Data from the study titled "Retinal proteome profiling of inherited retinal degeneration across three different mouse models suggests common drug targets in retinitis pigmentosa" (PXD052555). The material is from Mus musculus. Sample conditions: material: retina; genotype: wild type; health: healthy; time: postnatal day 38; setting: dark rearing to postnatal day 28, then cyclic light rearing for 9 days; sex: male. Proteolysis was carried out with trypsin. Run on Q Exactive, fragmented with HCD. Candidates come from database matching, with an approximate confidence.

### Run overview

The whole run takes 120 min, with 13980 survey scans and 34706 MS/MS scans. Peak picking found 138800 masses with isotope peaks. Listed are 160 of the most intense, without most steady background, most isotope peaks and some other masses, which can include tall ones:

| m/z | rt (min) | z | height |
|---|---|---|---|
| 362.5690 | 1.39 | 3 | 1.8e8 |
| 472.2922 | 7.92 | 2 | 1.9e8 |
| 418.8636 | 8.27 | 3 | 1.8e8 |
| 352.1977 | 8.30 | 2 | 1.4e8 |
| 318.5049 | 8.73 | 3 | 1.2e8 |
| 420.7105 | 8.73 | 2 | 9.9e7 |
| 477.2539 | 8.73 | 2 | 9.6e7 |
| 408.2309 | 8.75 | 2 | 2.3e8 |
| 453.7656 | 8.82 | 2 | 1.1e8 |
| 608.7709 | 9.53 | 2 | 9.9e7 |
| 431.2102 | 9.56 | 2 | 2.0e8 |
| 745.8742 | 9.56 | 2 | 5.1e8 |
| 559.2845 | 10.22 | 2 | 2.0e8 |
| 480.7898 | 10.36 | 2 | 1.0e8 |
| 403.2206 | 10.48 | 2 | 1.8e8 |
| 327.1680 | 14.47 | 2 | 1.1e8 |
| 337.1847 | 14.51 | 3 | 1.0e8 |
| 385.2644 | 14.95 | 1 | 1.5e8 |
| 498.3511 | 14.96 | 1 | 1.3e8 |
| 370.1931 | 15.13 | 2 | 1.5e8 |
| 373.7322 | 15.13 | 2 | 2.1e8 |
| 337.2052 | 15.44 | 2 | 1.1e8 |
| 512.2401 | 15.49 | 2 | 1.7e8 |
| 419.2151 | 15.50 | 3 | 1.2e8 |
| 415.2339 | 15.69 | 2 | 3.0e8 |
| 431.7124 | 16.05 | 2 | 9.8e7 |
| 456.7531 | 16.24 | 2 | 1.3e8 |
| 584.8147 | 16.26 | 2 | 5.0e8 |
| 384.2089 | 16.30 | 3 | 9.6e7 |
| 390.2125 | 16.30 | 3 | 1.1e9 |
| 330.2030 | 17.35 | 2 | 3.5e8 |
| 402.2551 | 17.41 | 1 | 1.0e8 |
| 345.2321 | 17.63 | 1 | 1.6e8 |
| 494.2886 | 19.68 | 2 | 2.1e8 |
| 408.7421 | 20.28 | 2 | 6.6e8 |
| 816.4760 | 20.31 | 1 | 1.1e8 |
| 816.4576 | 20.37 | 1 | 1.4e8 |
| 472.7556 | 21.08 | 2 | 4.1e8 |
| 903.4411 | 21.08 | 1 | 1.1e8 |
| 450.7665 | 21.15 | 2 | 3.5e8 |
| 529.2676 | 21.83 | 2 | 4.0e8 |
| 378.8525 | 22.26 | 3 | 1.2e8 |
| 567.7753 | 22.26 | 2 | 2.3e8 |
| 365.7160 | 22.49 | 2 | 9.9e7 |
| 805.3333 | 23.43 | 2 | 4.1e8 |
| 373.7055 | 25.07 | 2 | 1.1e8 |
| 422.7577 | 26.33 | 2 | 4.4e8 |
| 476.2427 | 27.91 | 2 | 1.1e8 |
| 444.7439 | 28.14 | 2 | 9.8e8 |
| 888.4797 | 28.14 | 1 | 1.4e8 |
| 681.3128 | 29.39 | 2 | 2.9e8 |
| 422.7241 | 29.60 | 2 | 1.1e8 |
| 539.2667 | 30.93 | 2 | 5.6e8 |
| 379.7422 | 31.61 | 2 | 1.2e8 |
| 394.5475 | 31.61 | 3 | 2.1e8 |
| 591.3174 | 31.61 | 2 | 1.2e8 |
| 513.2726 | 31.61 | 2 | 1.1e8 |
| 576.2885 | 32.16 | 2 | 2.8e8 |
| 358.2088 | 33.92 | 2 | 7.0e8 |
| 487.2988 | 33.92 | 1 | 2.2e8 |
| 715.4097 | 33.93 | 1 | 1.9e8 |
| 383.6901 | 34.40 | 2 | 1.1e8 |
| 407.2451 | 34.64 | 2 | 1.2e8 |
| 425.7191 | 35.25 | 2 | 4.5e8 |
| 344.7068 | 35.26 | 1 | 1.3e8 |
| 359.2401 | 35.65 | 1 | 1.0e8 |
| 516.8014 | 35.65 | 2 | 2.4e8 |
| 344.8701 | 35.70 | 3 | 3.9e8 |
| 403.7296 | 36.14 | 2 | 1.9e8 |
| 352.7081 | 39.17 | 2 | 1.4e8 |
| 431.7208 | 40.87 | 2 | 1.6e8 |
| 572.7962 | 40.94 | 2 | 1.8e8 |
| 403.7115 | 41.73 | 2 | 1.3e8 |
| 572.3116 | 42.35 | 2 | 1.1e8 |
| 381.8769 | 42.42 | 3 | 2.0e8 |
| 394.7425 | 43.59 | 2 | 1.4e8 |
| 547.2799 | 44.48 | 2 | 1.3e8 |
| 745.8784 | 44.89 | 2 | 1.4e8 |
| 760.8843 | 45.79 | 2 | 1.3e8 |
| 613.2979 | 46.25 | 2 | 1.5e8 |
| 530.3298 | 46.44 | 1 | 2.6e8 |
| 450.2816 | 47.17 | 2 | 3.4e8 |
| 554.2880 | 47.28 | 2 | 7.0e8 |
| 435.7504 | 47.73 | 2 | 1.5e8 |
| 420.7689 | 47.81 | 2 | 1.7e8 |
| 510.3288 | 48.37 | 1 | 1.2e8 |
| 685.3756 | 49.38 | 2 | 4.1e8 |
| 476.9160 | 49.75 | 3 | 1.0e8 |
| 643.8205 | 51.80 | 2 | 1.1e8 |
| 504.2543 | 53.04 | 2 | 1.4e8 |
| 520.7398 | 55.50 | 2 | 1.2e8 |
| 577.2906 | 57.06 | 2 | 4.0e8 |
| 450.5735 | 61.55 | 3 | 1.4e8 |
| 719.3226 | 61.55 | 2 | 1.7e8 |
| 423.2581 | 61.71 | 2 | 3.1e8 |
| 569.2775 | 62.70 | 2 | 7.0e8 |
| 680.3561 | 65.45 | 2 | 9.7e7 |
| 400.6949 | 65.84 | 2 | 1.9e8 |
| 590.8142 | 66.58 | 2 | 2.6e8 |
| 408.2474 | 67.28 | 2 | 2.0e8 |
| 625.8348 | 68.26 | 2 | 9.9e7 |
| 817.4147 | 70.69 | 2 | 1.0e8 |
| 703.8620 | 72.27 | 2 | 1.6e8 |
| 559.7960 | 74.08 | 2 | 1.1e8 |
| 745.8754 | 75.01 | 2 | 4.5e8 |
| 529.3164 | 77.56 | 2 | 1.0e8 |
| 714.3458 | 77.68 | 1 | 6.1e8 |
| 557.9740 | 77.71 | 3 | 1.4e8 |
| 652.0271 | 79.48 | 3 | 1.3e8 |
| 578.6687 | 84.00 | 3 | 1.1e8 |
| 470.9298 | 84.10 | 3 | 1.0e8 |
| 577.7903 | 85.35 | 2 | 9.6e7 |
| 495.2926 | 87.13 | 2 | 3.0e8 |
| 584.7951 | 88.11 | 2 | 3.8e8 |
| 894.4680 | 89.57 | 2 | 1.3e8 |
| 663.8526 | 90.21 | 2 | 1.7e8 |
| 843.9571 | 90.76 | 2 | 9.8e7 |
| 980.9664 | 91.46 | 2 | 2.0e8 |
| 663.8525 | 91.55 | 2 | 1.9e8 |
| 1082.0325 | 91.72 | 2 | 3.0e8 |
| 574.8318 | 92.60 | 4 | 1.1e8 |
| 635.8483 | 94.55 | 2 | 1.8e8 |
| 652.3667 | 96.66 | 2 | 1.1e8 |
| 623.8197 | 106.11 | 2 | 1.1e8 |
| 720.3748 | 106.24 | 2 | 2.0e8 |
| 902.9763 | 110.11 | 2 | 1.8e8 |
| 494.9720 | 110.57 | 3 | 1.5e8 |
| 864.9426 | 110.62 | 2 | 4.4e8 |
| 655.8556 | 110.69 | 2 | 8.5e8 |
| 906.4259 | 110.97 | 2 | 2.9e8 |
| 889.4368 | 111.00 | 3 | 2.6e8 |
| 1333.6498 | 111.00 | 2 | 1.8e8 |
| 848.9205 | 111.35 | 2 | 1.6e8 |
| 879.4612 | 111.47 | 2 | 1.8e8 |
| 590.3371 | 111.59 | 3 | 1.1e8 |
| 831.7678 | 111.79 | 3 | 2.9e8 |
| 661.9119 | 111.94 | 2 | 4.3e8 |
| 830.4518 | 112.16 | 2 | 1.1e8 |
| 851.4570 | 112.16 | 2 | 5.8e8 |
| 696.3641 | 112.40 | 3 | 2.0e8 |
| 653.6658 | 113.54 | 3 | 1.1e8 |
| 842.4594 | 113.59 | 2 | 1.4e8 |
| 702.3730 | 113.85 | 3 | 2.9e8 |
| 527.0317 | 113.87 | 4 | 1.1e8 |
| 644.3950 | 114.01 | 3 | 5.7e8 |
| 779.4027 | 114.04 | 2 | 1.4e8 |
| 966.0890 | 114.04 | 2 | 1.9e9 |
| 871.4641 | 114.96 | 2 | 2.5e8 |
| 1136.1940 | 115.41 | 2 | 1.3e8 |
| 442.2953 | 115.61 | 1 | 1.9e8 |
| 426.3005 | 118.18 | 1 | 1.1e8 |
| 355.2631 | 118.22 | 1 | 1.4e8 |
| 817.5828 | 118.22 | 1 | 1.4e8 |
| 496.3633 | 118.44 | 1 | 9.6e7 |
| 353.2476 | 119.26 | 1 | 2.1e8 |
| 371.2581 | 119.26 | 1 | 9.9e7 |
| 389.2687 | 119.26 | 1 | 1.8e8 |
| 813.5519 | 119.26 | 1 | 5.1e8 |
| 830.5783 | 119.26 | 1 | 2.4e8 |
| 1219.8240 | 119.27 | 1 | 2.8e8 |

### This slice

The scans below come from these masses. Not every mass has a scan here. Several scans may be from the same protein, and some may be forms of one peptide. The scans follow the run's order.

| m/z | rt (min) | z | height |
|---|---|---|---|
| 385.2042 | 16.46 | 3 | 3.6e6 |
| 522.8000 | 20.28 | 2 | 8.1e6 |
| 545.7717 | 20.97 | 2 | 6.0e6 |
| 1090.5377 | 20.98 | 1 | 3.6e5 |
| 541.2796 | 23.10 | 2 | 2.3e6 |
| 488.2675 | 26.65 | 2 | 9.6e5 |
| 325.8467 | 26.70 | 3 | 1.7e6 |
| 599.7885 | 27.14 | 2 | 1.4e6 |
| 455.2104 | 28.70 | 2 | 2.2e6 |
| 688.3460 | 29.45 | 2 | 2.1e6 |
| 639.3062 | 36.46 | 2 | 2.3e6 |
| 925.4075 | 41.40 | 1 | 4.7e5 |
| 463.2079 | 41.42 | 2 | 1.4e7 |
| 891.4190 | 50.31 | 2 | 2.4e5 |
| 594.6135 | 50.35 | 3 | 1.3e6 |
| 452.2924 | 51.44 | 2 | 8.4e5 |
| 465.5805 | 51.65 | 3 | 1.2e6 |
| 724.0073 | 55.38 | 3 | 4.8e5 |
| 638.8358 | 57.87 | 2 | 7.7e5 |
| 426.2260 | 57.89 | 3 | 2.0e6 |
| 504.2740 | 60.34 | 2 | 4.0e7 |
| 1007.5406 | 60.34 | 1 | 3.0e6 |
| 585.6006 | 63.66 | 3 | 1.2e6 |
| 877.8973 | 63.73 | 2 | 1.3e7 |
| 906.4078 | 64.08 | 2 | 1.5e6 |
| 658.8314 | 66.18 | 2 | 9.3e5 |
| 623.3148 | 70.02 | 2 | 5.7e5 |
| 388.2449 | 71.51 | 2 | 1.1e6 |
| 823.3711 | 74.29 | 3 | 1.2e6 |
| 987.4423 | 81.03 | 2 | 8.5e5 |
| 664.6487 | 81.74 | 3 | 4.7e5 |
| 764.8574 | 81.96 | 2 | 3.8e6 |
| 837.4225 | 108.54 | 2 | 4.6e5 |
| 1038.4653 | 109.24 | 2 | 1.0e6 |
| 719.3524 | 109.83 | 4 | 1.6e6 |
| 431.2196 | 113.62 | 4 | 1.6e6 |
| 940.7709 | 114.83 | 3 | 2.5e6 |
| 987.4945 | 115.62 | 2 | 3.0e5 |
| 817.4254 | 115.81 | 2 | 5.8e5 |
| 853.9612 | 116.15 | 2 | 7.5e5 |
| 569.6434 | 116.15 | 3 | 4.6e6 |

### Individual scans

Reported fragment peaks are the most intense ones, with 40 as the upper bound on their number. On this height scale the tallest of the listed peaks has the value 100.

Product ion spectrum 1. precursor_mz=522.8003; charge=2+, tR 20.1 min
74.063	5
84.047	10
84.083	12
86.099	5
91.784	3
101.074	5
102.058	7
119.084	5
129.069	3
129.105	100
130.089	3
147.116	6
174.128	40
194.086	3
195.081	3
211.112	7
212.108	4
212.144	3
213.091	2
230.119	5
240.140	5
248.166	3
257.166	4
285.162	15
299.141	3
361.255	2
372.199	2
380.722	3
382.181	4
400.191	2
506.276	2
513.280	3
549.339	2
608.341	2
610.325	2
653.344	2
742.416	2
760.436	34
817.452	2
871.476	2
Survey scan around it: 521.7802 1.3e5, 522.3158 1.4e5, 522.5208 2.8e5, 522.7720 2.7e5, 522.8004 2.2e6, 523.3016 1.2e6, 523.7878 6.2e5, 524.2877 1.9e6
Fragment ions:
760.436	y6
380.722	y6^2
285.162	b2
372.199	b3
742.416	b6
86.099	imm L/I
Best match: QRSLEKQR, probability 0.75; alternatively anything else, probability 0.25

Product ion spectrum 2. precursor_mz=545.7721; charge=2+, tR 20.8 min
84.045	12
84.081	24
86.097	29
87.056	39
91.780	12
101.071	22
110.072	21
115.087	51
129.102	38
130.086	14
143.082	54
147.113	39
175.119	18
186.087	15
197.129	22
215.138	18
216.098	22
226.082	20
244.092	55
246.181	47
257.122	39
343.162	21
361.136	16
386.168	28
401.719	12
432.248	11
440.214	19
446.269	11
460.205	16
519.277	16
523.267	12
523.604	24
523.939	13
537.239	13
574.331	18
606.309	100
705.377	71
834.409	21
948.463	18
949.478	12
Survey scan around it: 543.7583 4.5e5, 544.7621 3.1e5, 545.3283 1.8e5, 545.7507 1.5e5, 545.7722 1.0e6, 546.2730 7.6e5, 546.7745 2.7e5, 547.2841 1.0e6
Fragment ions:
147.113	y1
246.181	y2
432.248	y4
519.277	y5
606.309	y6
705.377	y7
948.463	y9
143.082	b2
257.122	b3
386.168	b4
129.102	y1-H2O
130.086	y1-NH3
115.087	a2
186.087	int(AN)
216.098	int(NE-CO)
226.082	int(NE-H2O)
244.092	int(NE)
343.162	int(NEV)
361.136	int(SSAD)
84.045	imm E-H2O
84.081	imm K-NH3
87.056	imm N
Best match: AANEVSSADVK, probability 0.99

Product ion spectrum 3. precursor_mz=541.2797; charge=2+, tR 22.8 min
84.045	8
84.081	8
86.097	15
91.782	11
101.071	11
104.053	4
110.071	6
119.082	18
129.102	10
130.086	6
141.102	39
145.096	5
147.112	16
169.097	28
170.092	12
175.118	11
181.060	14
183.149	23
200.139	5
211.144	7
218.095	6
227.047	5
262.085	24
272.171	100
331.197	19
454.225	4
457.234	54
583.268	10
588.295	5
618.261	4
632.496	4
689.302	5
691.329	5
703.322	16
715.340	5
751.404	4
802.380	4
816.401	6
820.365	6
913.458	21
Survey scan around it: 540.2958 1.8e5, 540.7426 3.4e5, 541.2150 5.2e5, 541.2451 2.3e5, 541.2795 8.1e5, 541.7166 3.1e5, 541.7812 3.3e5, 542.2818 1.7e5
Fragment ions:
147.112	y1
331.197	y3
588.295	y5
703.322	y6
816.401	y7
913.458	y8
457.234	y8^2
169.097	b2
129.102	y1-H2O
130.086	y1-NH3
141.102	a2
454.225	int(PIDQ)
583.268	int(PIDQE)
84.045	imm E-H2O
84.081	imm K-NH3
86.097	imm L/I
101.071	imm Q
Best match: PAPIDQEPSK, probability 0.99

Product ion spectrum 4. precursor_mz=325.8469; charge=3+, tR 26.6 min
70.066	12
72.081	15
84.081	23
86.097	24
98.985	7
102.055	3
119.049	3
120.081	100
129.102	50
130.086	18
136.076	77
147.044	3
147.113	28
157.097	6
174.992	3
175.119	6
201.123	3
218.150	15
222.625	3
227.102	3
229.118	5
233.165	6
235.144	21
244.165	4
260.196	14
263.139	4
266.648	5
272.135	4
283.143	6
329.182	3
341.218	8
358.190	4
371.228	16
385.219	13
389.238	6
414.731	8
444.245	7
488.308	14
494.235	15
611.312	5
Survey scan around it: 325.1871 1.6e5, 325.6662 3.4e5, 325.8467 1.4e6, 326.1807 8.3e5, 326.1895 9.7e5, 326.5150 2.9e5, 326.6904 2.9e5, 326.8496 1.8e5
Fragment ions:
147.113	y1
218.150	y2
444.245	y4
222.625	y4^2
358.190	y6^2
414.731	y7^2
266.648	b4^2
129.102	y1-H2O
130.086	y1-NH3
201.123	y2-NH3
329.182	y3-H2O
233.165	a2
227.102	int(PE)
272.135	int(RD)
385.219	int(LRD)
70.066	imm P
84.081	imm K-NH3
86.097	imm L/I
102.055	imm E
120.081	imm F
Best match: FLRDPEAK, probability 0.99

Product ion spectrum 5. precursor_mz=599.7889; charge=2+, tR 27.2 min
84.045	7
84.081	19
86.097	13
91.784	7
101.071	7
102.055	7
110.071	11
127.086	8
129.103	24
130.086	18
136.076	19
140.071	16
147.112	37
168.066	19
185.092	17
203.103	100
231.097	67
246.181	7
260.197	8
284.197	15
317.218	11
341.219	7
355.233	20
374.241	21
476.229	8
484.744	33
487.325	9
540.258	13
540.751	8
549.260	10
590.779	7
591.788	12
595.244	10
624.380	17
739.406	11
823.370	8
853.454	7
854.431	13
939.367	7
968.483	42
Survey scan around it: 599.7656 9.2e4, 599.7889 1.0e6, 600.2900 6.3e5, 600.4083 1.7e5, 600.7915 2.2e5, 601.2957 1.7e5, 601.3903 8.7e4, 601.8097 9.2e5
Fragment ions:
147.112	y1
260.197	y2
374.241	y3
487.325	y4
624.380	y5
739.406	y6
854.431	y7
968.483	y8
484.744	y8^2
549.260	y9^2
231.097	b2
939.367	b8
129.103	y1-H2O
130.086	y1-NH3
476.229	y8-NH3^2
540.258	y9-H2O^2
540.751	y9-NH3^2
203.103	a2
590.779	prec-H2O^2
341.219	int(INL)
84.045	imm E-H2O
84.081	imm K-NH3
86.097	imm L/I
102.055	imm E
110.071	imm H
Best match: TENN(deam)DHINLK, probability 0.70; alternatively TEN(deam)NDHINLK, probability 0.30

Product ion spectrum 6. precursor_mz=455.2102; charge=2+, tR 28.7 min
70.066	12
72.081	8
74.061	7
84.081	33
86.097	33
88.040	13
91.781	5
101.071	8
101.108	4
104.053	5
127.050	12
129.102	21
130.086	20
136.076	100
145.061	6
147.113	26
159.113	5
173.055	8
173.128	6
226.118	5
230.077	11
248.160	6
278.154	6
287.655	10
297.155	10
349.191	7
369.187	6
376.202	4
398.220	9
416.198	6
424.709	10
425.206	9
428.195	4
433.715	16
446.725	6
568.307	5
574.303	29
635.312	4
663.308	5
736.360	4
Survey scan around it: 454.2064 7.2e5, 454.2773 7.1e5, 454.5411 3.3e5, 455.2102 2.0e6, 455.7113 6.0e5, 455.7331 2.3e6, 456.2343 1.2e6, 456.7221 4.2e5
Fragment ions:
147.113	y1
278.154	y2
349.191	y3
574.303	y5
287.655	y5^2
369.187	y6^2
173.055	b2
129.102	y1-H2O
130.086	y1-NH3
145.061	a2
226.118	int(PQ)
297.155	int(PQA)
428.195	int(PQAM)
70.066	imm P
84.081	imm K-NH3
88.040	imm D
101.071	imm Q
101.108	imm K
104.053	imm M
136.076	imm Y
Best match: GDYPQAMK, probability 0.99

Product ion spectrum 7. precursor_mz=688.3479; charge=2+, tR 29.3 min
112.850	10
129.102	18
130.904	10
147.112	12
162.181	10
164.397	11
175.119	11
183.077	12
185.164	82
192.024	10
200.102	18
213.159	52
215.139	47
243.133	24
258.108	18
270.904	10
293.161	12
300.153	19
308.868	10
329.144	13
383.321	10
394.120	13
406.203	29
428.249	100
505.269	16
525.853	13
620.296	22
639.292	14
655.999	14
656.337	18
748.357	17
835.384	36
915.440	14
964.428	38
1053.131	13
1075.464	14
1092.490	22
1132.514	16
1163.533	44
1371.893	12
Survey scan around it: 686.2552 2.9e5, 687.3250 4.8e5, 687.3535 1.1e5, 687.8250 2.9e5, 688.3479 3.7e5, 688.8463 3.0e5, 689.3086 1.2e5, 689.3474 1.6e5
Fragment ions:
175.119	y1
406.203	y4
505.269	y5
620.296	y6
748.357	y7
835.384	y8
964.428	y9
1092.490	y10
1163.533	y11
213.159	b2
1075.464	y10-NH3
185.164	a2
200.102	int(AQ)
258.108	int(QE)
329.144	int(AQE)
Best match: VLAQESQDVSGSR, probability 0.90

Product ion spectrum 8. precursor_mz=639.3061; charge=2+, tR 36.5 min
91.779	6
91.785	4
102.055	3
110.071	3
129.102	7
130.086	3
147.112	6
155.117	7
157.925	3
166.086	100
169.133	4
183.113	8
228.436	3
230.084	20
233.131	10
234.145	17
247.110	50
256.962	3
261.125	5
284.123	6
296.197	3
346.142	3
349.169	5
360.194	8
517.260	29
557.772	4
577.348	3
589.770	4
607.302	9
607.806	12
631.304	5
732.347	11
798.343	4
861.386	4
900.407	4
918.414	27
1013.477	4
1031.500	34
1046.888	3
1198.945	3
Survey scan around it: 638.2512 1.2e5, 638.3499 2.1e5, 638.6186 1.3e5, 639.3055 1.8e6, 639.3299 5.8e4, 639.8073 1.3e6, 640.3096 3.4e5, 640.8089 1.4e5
Fragment ions:
147.112	y1
234.145	y2
349.169	y3
517.260	y5
631.304	y6
732.347	y7
861.386	y8
918.414	y9
1031.500	y10
589.770	y11^2
247.110	b2
360.194	b3
129.102	y1-H2O
130.086	y1-NH3
900.407	y9-H2O
1013.477	y10-H2O
557.772	y11-CH4SO^2
183.113	b2-CH4SO
296.197	b3-CH4SO
607.302	prec-CH4SO^2
233.131	int(M(ox)L-CO)
261.125	int(M(ox)L)
284.123	int(PAD)
102.055	imm E
607.806	prec-CH4SO^2 iso1
Best match: VM(ox)LGETNPADSK, probability 0.99

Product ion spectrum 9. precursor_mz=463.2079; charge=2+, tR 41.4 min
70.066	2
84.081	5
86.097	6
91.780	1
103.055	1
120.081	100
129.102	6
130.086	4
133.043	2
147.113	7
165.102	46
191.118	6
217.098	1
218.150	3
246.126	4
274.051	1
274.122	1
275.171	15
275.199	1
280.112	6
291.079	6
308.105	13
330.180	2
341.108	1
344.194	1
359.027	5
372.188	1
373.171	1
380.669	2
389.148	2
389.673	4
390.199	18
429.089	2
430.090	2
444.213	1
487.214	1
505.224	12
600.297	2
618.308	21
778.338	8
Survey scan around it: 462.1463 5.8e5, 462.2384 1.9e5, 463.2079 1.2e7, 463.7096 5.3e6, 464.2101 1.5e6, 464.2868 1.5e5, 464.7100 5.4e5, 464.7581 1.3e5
Fragment ions:
147.113	y1
218.150	y2
275.171	y3
390.199	y4
505.224	y5
618.308	y6
778.338	y7
389.673	y7^2
308.105	b2
129.102	y1-H2O
130.086	y1-NH3
372.188	y4-H2O
373.171	y4-NH3
487.214	y5-H2O
600.297	y6-H2O
380.669	y7-H2O^2
280.112	a2
246.126	int(C(cam)L-CO)
274.122	int(C(cam)L)
389.148	int(C(cam)LD)
84.081	imm K-NH3
86.097	imm L/I
120.081	imm F
133.043	imm C(cam)
Best match: FC(cam)LDN(deam)GAK, probability 0.99

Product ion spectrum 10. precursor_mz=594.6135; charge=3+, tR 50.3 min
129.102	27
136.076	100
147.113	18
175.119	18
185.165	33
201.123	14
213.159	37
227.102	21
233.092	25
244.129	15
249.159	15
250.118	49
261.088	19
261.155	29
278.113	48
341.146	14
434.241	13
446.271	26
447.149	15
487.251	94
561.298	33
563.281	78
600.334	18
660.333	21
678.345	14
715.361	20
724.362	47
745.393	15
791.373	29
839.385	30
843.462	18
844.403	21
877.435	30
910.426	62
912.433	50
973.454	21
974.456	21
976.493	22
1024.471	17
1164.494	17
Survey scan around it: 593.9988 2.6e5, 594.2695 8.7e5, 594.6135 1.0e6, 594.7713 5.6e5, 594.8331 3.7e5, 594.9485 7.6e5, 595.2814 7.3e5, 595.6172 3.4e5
Fragment ions:
147.113	y1
261.155	y2
487.251	y4
244.129	y4^2
600.334	y5
715.361	y6
844.403	y7
973.454	y8
227.102	b2
678.345	b6
129.102	y1-H2O
434.241	b4-H2O
563.281	b5-H2O
660.333	b6-H2O
791.373	b7-H2O
1164.494	b10-H2O
341.146	int(PEN)
974.456	y8 iso1
Best match: EPKPEPMEEDLPENK, probability 0.99

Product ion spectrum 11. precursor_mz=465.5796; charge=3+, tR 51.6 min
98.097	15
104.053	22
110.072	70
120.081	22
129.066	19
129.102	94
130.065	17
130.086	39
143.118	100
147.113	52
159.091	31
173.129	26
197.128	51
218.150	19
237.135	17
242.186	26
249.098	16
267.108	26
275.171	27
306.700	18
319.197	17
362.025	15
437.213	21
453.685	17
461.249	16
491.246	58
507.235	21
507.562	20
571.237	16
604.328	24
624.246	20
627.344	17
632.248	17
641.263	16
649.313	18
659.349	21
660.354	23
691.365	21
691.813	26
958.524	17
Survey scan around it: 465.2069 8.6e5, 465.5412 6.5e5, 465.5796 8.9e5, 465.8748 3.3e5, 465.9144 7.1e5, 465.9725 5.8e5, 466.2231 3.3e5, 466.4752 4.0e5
Fragment ions:
147.113	y1
218.150	y2
319.197	y3
491.246	y5
604.328	y6
691.365	y7
958.524	y10
437.213	b3
129.102	y1-H2O
130.086	y1-NH3
143.118	a1
110.072	imm H
Best match: (cam)-IEHPGLSIGDTAK, probability 0.55; alternatively IEH(cam)PGLSIGDTAK, probability 0.15; alternatively anything else, probability 0.30

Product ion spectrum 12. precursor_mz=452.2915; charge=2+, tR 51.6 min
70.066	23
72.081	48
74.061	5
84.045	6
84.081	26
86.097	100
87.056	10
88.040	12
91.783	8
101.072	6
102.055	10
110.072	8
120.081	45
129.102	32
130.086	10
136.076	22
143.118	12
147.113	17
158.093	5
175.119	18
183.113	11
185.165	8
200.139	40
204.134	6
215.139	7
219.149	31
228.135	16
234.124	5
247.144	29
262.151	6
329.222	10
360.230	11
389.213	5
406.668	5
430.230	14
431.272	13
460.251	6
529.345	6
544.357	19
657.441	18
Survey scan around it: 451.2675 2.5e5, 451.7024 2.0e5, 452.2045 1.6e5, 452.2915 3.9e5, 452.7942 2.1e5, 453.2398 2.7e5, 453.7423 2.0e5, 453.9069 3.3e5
Fragment ions:
147.113	y1
431.272	y4
657.441	y6
329.222	y6^2
247.144	b2
360.230	b3
129.102	y1-H2O
130.086	y1-NH3
219.149	a2
72.081	imm V
84.081	imm K-NH3
86.097	imm L/I
120.081	imm F
Best match: VFLLAGRK, probability 0.99

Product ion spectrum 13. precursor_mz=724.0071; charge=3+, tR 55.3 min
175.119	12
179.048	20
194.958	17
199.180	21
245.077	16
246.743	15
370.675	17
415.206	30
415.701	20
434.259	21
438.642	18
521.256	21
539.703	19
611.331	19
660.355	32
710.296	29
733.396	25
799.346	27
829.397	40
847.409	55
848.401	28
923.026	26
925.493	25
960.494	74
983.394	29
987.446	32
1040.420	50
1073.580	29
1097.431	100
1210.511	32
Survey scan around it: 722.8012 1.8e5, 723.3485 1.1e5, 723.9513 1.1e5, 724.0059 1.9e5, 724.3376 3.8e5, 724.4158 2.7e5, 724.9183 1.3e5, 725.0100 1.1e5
Fragment ions:
710.296	y6
983.394	y9
1040.420	y10
1097.431	y11
1210.511	y12
847.409	b8
960.494	b9
1073.580	b10
829.397	b8-H2O
415.206	b8-H2O^2
415.701	b8-NH3^2
Best match: ATSRGC(cam)ITIIGGGDTATC(cam)C(cam)AK, probability 0.90

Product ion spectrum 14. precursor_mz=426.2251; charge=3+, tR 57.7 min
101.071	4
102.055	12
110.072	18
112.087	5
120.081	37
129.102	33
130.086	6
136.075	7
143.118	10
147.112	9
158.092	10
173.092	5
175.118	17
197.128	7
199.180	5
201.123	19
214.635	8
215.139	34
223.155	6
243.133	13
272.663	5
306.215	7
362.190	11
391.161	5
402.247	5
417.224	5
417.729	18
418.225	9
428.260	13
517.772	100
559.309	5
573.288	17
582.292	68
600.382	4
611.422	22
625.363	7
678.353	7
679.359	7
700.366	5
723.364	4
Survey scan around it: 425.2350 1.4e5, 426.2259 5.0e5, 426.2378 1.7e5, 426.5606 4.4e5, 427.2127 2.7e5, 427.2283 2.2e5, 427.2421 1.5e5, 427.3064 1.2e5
Fragment ions:
175.118	y1
402.247	y3
678.353	y5
417.729	y6^2
517.772	y8^2
582.292	y9^2
243.133	b2
158.092	y1-NH3
573.288	y9-H2O^2
215.139	a2
391.161	int(FEN)
102.055	imm E
112.087	imm R-NH3
120.081	imm F
Best match: LEAERFENLR, probability 0.99

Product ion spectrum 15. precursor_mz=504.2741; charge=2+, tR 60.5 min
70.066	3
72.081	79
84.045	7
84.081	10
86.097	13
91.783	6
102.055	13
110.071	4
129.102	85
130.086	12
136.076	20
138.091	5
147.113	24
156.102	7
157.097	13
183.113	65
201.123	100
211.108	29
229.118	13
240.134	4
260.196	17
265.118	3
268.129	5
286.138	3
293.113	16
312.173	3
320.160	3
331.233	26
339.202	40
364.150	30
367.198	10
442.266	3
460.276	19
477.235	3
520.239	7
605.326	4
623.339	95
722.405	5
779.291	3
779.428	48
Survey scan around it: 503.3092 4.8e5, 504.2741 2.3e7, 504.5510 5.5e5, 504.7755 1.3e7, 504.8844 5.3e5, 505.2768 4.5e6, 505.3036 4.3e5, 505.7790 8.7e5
Fragment ions:
147.113	y1
260.196	y2
331.233	y3
460.276	y4
623.339	y5
312.173	y5^2
722.405	y6
779.428	y7
229.118	b2
286.138	b3
129.102	y1-H2O
130.086	y1-NH3
442.266	y4-H2O
605.326	y5-H2O
211.108	b2-H2O
268.129	b3-H2O
367.198	b4-H2O
102.055	a1
201.123	a2
157.097	int(VG)
265.118	int(YE-CO)
293.113	int(YE)
320.160	int(GVY)
364.150	int(YEA)
477.235	int(YEAL)
72.081	imm V
84.045	imm E-H2O
84.081	imm K-NH3
86.097	imm L/I
136.076	imm Y
Best match: EVGVYEALK, probability 0.99

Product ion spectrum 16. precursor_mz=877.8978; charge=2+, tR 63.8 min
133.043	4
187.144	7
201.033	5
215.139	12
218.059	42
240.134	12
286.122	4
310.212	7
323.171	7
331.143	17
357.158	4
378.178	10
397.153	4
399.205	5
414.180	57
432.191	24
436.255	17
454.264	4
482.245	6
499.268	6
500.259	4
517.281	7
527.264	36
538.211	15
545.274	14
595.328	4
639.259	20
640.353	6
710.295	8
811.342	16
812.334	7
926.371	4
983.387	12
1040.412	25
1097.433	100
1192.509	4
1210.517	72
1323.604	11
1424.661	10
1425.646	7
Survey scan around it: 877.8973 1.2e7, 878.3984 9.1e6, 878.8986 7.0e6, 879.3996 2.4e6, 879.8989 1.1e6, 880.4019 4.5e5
Relative to scan 13, this peptide measures about 415.22 Da lighter. Recurring here: scan 13's y6, y9, y10, y11 and y12. Shifted by that mass: scan 13's b8 to 432.191 (b4 here), b9 to 545.274 (b5 here).
Fragment ions:
378.178	y3
538.211	y4
639.259	y5
710.295	y6
811.342	y7
926.371	y8
983.387	y9
1040.412	y10
1097.433	y11
1210.517	y12
1323.604	y13
1424.661	y14
218.059	b2
331.143	b3
432.191	b4
545.274	b5
1192.509	y12-H2O
414.180	b4-H2O
527.264	b5-H2O
640.353	b6-H2O
517.281	a5
187.144	int(IT-CO)
215.139	int(IT)
133.043	imm C(cam)
Best match: GC(cam)ITIIGGGDTATC(cam)C(cam)AK, probability 0.99

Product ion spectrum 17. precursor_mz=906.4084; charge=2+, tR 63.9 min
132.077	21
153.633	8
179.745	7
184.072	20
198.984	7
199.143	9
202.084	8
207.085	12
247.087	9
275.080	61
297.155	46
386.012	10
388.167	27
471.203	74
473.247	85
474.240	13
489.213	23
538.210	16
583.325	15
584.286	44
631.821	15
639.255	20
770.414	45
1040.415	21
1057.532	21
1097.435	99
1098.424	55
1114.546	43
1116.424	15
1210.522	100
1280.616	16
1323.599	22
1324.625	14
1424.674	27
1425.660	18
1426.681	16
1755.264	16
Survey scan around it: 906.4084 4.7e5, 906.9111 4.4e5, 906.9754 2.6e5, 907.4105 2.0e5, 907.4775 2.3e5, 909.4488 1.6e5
Against scan 16, this peptide measures about 57.02 Da heavier. Shared peaks include that scan's y4, y5, y10, y11, y12, y13 and y14. Moved by the same mass: that scan's b2 to 275.080, b3 to 388.167, b4 to 489.213.
Fragment ions:
538.210	y4
639.255	y5
1040.415	y10
1097.435	y11
1210.522	y12
1323.599	y13
1424.674	y14
275.080	b2
388.167	b3
489.213	b4
471.203	b4-H2O
584.286	b5-H2O
247.087	a2
Best match: (cam)-GC(cam)ITIIGGGDTATC(cam)C(cam)AK, probability 0.85; alternatively anything else, probability 0.15

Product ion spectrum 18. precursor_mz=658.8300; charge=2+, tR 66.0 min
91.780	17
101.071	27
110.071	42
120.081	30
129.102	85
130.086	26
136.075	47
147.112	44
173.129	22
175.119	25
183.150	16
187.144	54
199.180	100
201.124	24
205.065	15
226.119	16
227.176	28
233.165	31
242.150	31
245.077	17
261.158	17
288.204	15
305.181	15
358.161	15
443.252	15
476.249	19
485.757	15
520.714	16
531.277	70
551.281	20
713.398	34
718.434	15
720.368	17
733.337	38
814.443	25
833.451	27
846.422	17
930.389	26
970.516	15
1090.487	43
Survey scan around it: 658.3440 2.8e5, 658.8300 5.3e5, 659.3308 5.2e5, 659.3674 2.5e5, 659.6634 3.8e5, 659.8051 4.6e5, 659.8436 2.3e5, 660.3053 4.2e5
Fragment ions:
147.112	y1
305.181	y3
531.277	y5
733.337	y7
846.422	y8
1090.487	y10
227.176	b2
129.102	y1-H2O
130.086	y1-NH3
199.180	a2
358.161	int(LDE)
Best match: LLDELSDPEASK, probability 0.99
Probably co-isolated: TIMHLMINNTK, 2+, precursor 658.35. Ions: y4 476.249, y6 720.368, y7 833.451, y8 970.516

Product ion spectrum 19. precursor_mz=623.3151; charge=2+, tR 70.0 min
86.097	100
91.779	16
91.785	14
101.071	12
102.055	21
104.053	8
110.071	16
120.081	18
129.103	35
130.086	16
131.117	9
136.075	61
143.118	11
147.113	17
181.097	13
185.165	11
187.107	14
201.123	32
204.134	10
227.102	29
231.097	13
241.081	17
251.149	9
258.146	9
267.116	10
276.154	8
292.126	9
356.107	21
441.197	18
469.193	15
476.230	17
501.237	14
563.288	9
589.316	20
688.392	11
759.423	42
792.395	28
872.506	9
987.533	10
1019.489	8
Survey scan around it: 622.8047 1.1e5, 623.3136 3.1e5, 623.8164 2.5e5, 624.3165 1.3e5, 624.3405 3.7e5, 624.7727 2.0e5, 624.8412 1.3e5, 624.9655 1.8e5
Fragment ions:
147.113	y1
276.154	y2
476.230	y4
589.316	y5
688.392	y6
759.423	y7
872.506	y8
987.533	y9
129.103	y1-H2O
130.086	y1-NH3
258.146	y2-H2O
241.081	b2-H2O
356.107	b3-H2O
469.193	b4-H2O
102.055	a1
231.097	a2
86.097	imm L/I
Best match: EEDIAVLAEEK, probability 0.99

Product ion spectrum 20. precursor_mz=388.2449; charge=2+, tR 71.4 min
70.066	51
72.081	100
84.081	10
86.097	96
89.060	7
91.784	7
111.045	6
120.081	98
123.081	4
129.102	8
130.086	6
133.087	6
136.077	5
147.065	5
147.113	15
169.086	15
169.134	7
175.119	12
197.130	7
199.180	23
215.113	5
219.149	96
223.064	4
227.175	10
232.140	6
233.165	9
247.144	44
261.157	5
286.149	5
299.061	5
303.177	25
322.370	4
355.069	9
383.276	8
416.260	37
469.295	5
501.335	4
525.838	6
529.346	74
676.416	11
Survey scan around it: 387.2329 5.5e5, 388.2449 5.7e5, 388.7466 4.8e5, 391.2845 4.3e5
Compared with scan 12, this peptide measures about 128.09 Da lighter. Recurring here: that scan's b2. Shifted by that mass: scan 12's y4 to 303.177 (y3 here), y6 to 529.346 (y5 here).
Fragment ions:
175.119	y1
232.140	y2
303.177	y3
416.260	y4
529.346	y5
676.416	y6
247.144	b2
215.113	y2-NH3
286.149	y3-NH3
219.149	a2
199.180	int(LL-CO)
227.175	int(LL)
72.081	imm V
86.097	imm L/I
120.081	imm F
Best match: VFLLAGR, probability 0.99

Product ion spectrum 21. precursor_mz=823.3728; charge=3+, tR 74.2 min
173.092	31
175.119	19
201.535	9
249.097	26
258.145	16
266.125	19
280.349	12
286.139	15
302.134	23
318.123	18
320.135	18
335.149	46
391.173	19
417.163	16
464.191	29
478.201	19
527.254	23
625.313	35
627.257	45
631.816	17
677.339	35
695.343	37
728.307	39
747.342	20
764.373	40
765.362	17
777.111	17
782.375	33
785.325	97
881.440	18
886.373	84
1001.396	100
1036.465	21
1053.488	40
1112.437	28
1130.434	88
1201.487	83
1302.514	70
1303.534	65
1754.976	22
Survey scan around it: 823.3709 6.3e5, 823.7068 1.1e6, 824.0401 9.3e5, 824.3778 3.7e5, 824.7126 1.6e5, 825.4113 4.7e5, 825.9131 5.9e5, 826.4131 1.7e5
Fragment ions:
175.119	y1
335.149	y2
464.191	y3
627.257	y4
728.307	y5
785.325	y6
886.373	y7
1001.396	y8
1130.434	y9
1201.487	y10
1302.514	y11
266.125	b2
695.343	b7
782.375	b8
881.440	b9
1053.488	b11
527.254	b11^2
318.123	y2-NH3
1112.437	y9-H2O
249.097	b2-NH3
320.135	b3-NH3
391.173	b4-NH3
478.201	b5-NH3
677.339	b7-H2O
764.373	b8-H2O
765.362	b8-NH3
1036.465	b11-NH3
625.313	b13-H2O^2
173.092	int(TA)
286.139	int(DGL)
302.134	int(SVD)
417.163	int(TAED)
Best match: QHAASSLSVDGLTAEDTGTYEC(cam)R, probability 0.99

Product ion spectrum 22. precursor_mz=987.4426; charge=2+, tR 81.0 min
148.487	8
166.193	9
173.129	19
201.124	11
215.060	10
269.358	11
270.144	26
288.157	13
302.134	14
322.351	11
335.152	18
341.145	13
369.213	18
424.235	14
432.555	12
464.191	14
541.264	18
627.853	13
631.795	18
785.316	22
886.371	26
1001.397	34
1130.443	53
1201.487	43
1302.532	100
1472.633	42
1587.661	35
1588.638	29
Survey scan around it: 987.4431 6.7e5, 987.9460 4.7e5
Compared with scan 21, the neutral mass is about 494.23 Da lighter. The peaks in common include that scan's y2, y3, y6, y7, y8, y9, y10 and y11. Shifted by that mass: scan 21's b7 to 201.124 (b2 here), b8 to 288.157 (b3 here).
Fragment ions:
335.152	y2
464.191	y3
785.316	y6
886.371	y7
1001.397	y8
1130.443	y9
1201.487	y10
1302.532	y11
1472.633	y13
1587.661	y14
201.124	b2
288.157	b3
270.144	b3-H2O
369.213	b4-H2O
541.264	b6-H2O
173.129	a2
302.134	int(SVD)
Best match: SLSVDGLTAEDTGTYEC(cam)R, probability 0.99

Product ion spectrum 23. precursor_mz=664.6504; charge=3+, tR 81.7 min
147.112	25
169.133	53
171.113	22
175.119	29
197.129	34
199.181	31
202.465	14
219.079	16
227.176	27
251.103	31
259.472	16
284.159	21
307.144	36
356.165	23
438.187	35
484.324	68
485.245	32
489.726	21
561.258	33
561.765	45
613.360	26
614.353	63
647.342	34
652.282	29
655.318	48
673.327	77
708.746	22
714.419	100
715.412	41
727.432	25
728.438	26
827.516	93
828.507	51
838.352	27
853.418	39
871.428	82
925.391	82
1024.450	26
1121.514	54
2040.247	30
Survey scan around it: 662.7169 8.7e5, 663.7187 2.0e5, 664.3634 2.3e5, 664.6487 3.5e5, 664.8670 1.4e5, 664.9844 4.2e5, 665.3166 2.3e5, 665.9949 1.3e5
Fragment ions:
147.112	y1
307.144	y2
438.187	y3
652.282	y5
838.352	y6
925.391	y7
1024.450	y8
1121.514	y9
561.258	y9^2
485.245	b4
673.327	b6
871.428	b8
655.318	b6-H2O
853.418	b8-H2O
284.159	int(PVS)
Best match: NRVDTSPTPVSWDVMC(cam)K, probability 0.99

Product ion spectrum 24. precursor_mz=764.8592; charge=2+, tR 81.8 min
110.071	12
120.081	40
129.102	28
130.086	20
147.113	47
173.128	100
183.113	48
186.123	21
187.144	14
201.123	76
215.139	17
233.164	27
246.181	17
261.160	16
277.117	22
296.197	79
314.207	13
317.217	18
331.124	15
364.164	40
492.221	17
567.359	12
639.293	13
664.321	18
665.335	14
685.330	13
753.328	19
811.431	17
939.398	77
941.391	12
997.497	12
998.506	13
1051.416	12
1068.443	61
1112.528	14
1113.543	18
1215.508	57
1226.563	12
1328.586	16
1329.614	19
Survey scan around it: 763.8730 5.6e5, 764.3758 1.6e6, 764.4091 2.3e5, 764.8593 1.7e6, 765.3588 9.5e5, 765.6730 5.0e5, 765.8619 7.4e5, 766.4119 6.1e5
Fragment ions:
147.113	y1
364.164	y3
492.221	y4
639.293	y5
753.328	y6
939.398	y8
1068.443	y9
1215.508	y10
1328.586	y11
201.123	b2
314.207	b3
129.102	y1-H2O
130.086	y1-NH3
1051.416	y9-NH3
183.113	b2-H2O
296.197	b3-H2O
173.128	a2
187.144	int(TL-CO)
215.139	int(TL)
233.164	int(LF-CO)
261.160	int(LF)
277.117	int(FE)
120.081	imm F
Best match: VTLFEGENFQGC(cam)K, probability 0.99

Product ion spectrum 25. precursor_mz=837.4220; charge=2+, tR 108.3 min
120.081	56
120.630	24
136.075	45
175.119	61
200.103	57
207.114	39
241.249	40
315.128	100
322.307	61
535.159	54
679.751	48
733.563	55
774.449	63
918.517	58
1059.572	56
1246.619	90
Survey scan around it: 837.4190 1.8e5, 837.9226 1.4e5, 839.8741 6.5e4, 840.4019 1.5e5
Fragment ions:
175.119	y1
774.449	y7
1246.619	y11
200.103	b2
315.128	b3
Best match: AQDLDDLENTVATLR, probability 0.90

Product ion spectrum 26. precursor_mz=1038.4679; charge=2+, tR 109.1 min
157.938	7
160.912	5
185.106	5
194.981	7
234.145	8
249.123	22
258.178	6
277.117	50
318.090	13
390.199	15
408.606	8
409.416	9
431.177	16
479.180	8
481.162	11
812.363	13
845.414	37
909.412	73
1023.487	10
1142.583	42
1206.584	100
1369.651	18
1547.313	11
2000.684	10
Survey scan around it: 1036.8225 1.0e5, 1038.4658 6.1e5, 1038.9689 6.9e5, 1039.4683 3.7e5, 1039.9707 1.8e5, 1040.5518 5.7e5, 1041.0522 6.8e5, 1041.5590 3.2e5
Fragment ions:
234.145	y2
812.363	y7
909.412	y8
1206.584	y11
1369.651	y12
277.117	b2
390.199	b3
845.414	y8-CH4SO
1142.583	y11-CH4SO
249.123	a2
431.177	int(LSDD)
Best match: FELSDDYPSLPSM(ox)GWTSK, probability 0.90

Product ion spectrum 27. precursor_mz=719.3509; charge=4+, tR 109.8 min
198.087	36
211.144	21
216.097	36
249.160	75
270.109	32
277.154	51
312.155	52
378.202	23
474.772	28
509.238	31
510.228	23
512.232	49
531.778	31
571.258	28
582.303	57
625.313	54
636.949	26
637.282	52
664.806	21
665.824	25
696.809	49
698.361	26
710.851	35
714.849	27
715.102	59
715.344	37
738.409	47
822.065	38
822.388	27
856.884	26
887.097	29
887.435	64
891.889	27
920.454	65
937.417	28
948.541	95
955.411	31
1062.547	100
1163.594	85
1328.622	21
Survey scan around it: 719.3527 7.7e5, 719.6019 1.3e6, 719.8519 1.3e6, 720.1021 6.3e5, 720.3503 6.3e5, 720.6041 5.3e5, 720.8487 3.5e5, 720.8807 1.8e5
Fragment ions:
512.232	y4
625.313	y5
738.409	y6
948.541	y8
474.772	y8^2
887.097	y24^3
216.097	b2
198.087	b2-H2O
509.238	b5-H2O
955.411	b18-NH3^2
714.849	prec-H2O^4
715.102	prec-NH3^4
312.155	int(PVD)
887.435	y24^3 iso1
Best match: QSPVDIDTATAQHDPALQPLLISYDK with a calcium ion in place of two protons (+37.947 Da); the site is not settled, probability 0.40; alternatively anything else, probability 0.60

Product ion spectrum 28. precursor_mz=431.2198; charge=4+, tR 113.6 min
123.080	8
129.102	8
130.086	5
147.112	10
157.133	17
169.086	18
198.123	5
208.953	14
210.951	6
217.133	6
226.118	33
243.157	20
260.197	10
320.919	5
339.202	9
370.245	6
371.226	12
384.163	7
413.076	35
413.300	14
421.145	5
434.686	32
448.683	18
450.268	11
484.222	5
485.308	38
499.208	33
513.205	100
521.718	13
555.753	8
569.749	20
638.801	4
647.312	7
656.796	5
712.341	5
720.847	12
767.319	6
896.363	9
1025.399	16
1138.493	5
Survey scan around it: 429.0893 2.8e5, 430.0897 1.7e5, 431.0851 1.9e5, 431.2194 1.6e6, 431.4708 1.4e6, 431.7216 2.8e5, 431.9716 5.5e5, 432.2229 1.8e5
Fragment ions: no assignments
Best match: no reliable match

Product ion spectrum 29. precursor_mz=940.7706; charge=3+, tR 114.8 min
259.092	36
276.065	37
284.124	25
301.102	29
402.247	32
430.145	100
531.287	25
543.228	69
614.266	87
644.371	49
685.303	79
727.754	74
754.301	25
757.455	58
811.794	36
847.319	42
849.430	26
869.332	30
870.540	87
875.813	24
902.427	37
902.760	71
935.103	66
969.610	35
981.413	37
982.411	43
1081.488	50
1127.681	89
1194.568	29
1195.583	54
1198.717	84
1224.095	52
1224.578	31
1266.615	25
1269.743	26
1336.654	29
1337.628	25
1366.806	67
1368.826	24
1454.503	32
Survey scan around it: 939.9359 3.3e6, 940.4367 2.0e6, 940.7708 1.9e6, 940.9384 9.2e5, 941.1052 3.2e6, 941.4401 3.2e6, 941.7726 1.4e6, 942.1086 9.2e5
Fragment ions:
402.247	y3
531.287	y4
644.371	y5
757.455	y6
870.540	y7
969.610	y8
1127.681	y10
1198.717	y11
1269.743	y12
1366.806	y13
902.427	y25^3
276.065	b2
1454.503	b13
935.103	prec-NH3^3
284.124	int(GPE)
902.760	y25^3 iso1
Best match: DC(cam)VGPEVENAC(cam)ANPAAGTVILLENLR plus a calcium ion in place of two protons (+37.947 Da), site not determined, probability 0.40; alternatively anything else, probability 0.60

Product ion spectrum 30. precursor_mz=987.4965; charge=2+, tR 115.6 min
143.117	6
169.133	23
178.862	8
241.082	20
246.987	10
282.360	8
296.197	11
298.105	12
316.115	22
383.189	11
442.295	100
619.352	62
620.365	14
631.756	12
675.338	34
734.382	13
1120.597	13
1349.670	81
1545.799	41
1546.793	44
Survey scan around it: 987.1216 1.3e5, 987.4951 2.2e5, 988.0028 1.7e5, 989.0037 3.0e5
Fragment ions:
619.352	y5
734.382	y6
1349.670	y11
675.338	y11^2
1545.799	y13
316.115	b3
241.082	b2-H2O
298.105	b3-H2O
1546.793	y13 iso1
Best match: EEGLPVPELFEDPLFSR, probability 0.90

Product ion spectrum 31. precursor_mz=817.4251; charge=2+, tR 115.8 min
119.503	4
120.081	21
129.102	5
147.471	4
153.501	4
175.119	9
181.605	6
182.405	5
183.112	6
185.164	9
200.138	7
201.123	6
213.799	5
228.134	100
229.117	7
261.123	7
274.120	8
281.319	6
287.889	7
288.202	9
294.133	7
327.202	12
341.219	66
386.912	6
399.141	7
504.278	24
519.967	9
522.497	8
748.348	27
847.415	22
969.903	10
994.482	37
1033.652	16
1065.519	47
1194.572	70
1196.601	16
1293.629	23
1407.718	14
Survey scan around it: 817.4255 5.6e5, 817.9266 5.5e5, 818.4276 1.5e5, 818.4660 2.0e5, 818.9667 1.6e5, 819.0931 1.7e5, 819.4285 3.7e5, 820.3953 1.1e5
Fragment ions:
175.119	y1
288.202	y2
504.278	y4
748.348	y6
847.415	y7
994.482	y8
1065.519	y9
1194.572	y10
1293.629	y11
228.134	b2
341.219	b3
200.138	a2
201.123	int(VE-CO)
229.117	int(VE)
327.202	int(NLV)
120.081	imm F
Best match: LNLVEAFVEDSELR, probability 0.99

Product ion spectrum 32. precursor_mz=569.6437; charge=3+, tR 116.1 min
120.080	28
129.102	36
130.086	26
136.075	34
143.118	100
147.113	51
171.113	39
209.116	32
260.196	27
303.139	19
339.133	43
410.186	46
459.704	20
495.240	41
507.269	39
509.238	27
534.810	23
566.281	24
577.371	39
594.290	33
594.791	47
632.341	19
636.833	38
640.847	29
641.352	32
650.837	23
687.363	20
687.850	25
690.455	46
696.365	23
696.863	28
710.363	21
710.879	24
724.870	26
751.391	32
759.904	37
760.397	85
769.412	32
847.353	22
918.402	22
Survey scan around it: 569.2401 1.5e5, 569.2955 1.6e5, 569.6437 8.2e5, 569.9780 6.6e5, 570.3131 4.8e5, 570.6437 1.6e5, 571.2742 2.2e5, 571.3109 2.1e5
Fragment ions:
147.113	y1
260.196	y2
577.371	y5
690.455	y6
640.847	y12^2
171.113	b2
847.353	b8
918.402	b9
129.102	y1-H2O
130.086	y1-NH3
632.341	y12-NH3^2
696.365	y13-NH3^2
759.904	y14-H2O^2
760.397	y14-NH3^2
143.118	a2
120.080	imm F
641.352	y12^2 iso1
696.863	y13-NH3^2 iso1
Best match: AVQQPDGLAVLGIFLK plus a calcium ion in place of two protons (+37.947 Da), site not determined, probability 0.90

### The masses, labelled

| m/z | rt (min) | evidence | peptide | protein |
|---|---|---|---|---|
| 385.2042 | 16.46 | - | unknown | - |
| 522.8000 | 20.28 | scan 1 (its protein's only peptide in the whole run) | QRSLEKQR (uncertain) | Akap13, if the peptide is right (rests on one peptide) |
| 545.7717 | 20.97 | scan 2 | AANEVSSADVK | Lsamp |
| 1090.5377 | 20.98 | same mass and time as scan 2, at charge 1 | AANEVSSADVK | Lsamp |
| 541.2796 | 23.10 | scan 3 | PAPIDQEPSK | Sars1 |
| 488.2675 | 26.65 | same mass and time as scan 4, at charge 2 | FLRDPEAK | Tulp1 |
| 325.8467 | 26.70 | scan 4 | FLRDPEAK | Tulp1 |
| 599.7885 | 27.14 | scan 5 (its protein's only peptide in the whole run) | TENN(deam)DHINLK (site uncertain) | Sumo2 (rests on one peptide) |
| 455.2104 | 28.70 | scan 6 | GDYPQAMK | Stip1 |
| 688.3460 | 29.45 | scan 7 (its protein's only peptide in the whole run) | VLAQESQDVSGSR | Cdkn1b (rests on one peptide) |
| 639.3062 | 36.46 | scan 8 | VM(ox)LGETNPADSK | Nme1 (or a close relative) |
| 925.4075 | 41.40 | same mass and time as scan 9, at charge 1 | FC(cam)LDN(deam)GAK | Pgk1 |
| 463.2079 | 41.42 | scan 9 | FC(cam)LDN(deam)GAK | Pgk1 |
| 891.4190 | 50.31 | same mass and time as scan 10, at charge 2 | EPKPEPMEEDLPENK | Stip1 |
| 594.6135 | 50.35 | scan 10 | EPKPEPMEEDLPENK | Stip1 |
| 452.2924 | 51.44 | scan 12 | VFLLAGRK | Tulp1 (or a close relative) |
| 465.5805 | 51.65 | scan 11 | (cam)-IEHPGLSIGDTAK (uncertain) | Hmgb2, if the peptide is right |
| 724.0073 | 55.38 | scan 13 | ATSRGC(cam)ITIIGGGDTATC(cam)C(cam)AK | Pgk1 |
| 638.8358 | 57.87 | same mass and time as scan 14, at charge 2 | LEAERFENLR | Sars1 |
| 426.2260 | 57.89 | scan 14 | LEAERFENLR | Sars1 |
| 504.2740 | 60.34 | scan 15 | EVGVYEALK | Mdh1 |
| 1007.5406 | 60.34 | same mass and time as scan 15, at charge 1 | EVGVYEALK | Mdh1 |
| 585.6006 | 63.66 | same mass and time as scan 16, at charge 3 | GC(cam)ITIIGGGDTATC(cam)C(cam)AK | Pgk1 |
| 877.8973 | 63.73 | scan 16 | GC(cam)ITIIGGGDTATC(cam)C(cam)AK | Pgk1 |
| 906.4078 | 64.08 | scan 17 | (cam)-GC(cam)ITIIGGGDTATC(cam)C(cam)AK | Pgk1 |
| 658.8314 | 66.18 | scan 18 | LLDELSDPEASK | Dmxl2 |
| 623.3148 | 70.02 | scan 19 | EEDIAVLAEEK | Wdr48 |
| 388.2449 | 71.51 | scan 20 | VFLLAGR | Tulp1 (or a close relative) |
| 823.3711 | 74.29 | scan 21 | QHAASSLSVDGLTAEDTGTYEC(cam)R | Bsg |
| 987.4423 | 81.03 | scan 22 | SLSVDGLTAEDTGTYEC(cam)R | Bsg |
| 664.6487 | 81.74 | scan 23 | NRVDTSPTPVSWDVMC(cam)K | Ndufb8 |
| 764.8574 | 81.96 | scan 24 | VTLFEGENFQGC(cam)K | Cryba2 |
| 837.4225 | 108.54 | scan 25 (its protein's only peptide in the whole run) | AQDLDDLENTVATLR | Lztfl1 (rests on one peptide) |
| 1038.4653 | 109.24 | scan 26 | FELSDDYPSLPSM(ox)GWTSK | Cryba2 |
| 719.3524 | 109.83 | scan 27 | QSPVDIDTATAQHDPALQPLLISYDK with a calcium ion in place of two protons (+37.947 Da); the site is not settled (only a guess) | Ca2, if the peptide is right |
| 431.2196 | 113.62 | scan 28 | unknown | - |
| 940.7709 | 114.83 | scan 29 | DC(cam)VGPEVENAC(cam)ANPAAGTVILLENLR, carrying a calcium ion in place of two protons (+37.947 Da) at an undetermined site (only a guess) | Pgk1, if the peptide is right |
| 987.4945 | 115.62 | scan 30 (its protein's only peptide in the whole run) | EEGLPVPELFEDPLFSR | Crot (rests on one peptide) |
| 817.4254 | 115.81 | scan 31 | LNLVEAFVEDSELR | Msh2 |
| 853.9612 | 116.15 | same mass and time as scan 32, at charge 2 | AVQQPDGLAVLGIFLK + a calcium ion in place of two protons (+37.947 Da) (site open) | Ca2 |
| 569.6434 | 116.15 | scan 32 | AVQQPDGLAVLGIFLK with a calcium ion in place of two protons (+37.947 Da); the site is not settled | Ca2 |

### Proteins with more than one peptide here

- Scans 3 and 14: 2 peptides of Serine--tRNA ligase, cytoplasmic (Sars1, P26638). These scans cover residues 124-133 and 473-482 of its 512 residues.
- Scans 4, 12 and 20: 3 peptides of Tubby-related protein 1 (Tulp1, Q9Z273). These scans cover residues 86-93 and 335-342 of its 543 residues. 2 of the peptides could also come from a close relative.
- Scans 6 and 10: 2 peptides of Stress-induced-phosphoprotein 1 (Stip1, Q60864). These scans cover residues 208-222 and 374-381 of its 543 residues.
- Scans 9, 13, 16 and 17: 3 peptides of Phosphoglycerate kinase 1 (Pgk1, P09411). These scans cover residues 49-56 and 362-382 of its 417 residues. Scan 29 may belong here too.
- Scans 21 and 22: 2 peptides of Basigin (Bsg, P18572). These scans cover residues 87-109 of its 389 residues.
- Scans 24 and 26: 2 peptides of Beta-crystallin A2 (Cryba2, Q9JJV1). These scans cover residues 108-138 of its 197 residues.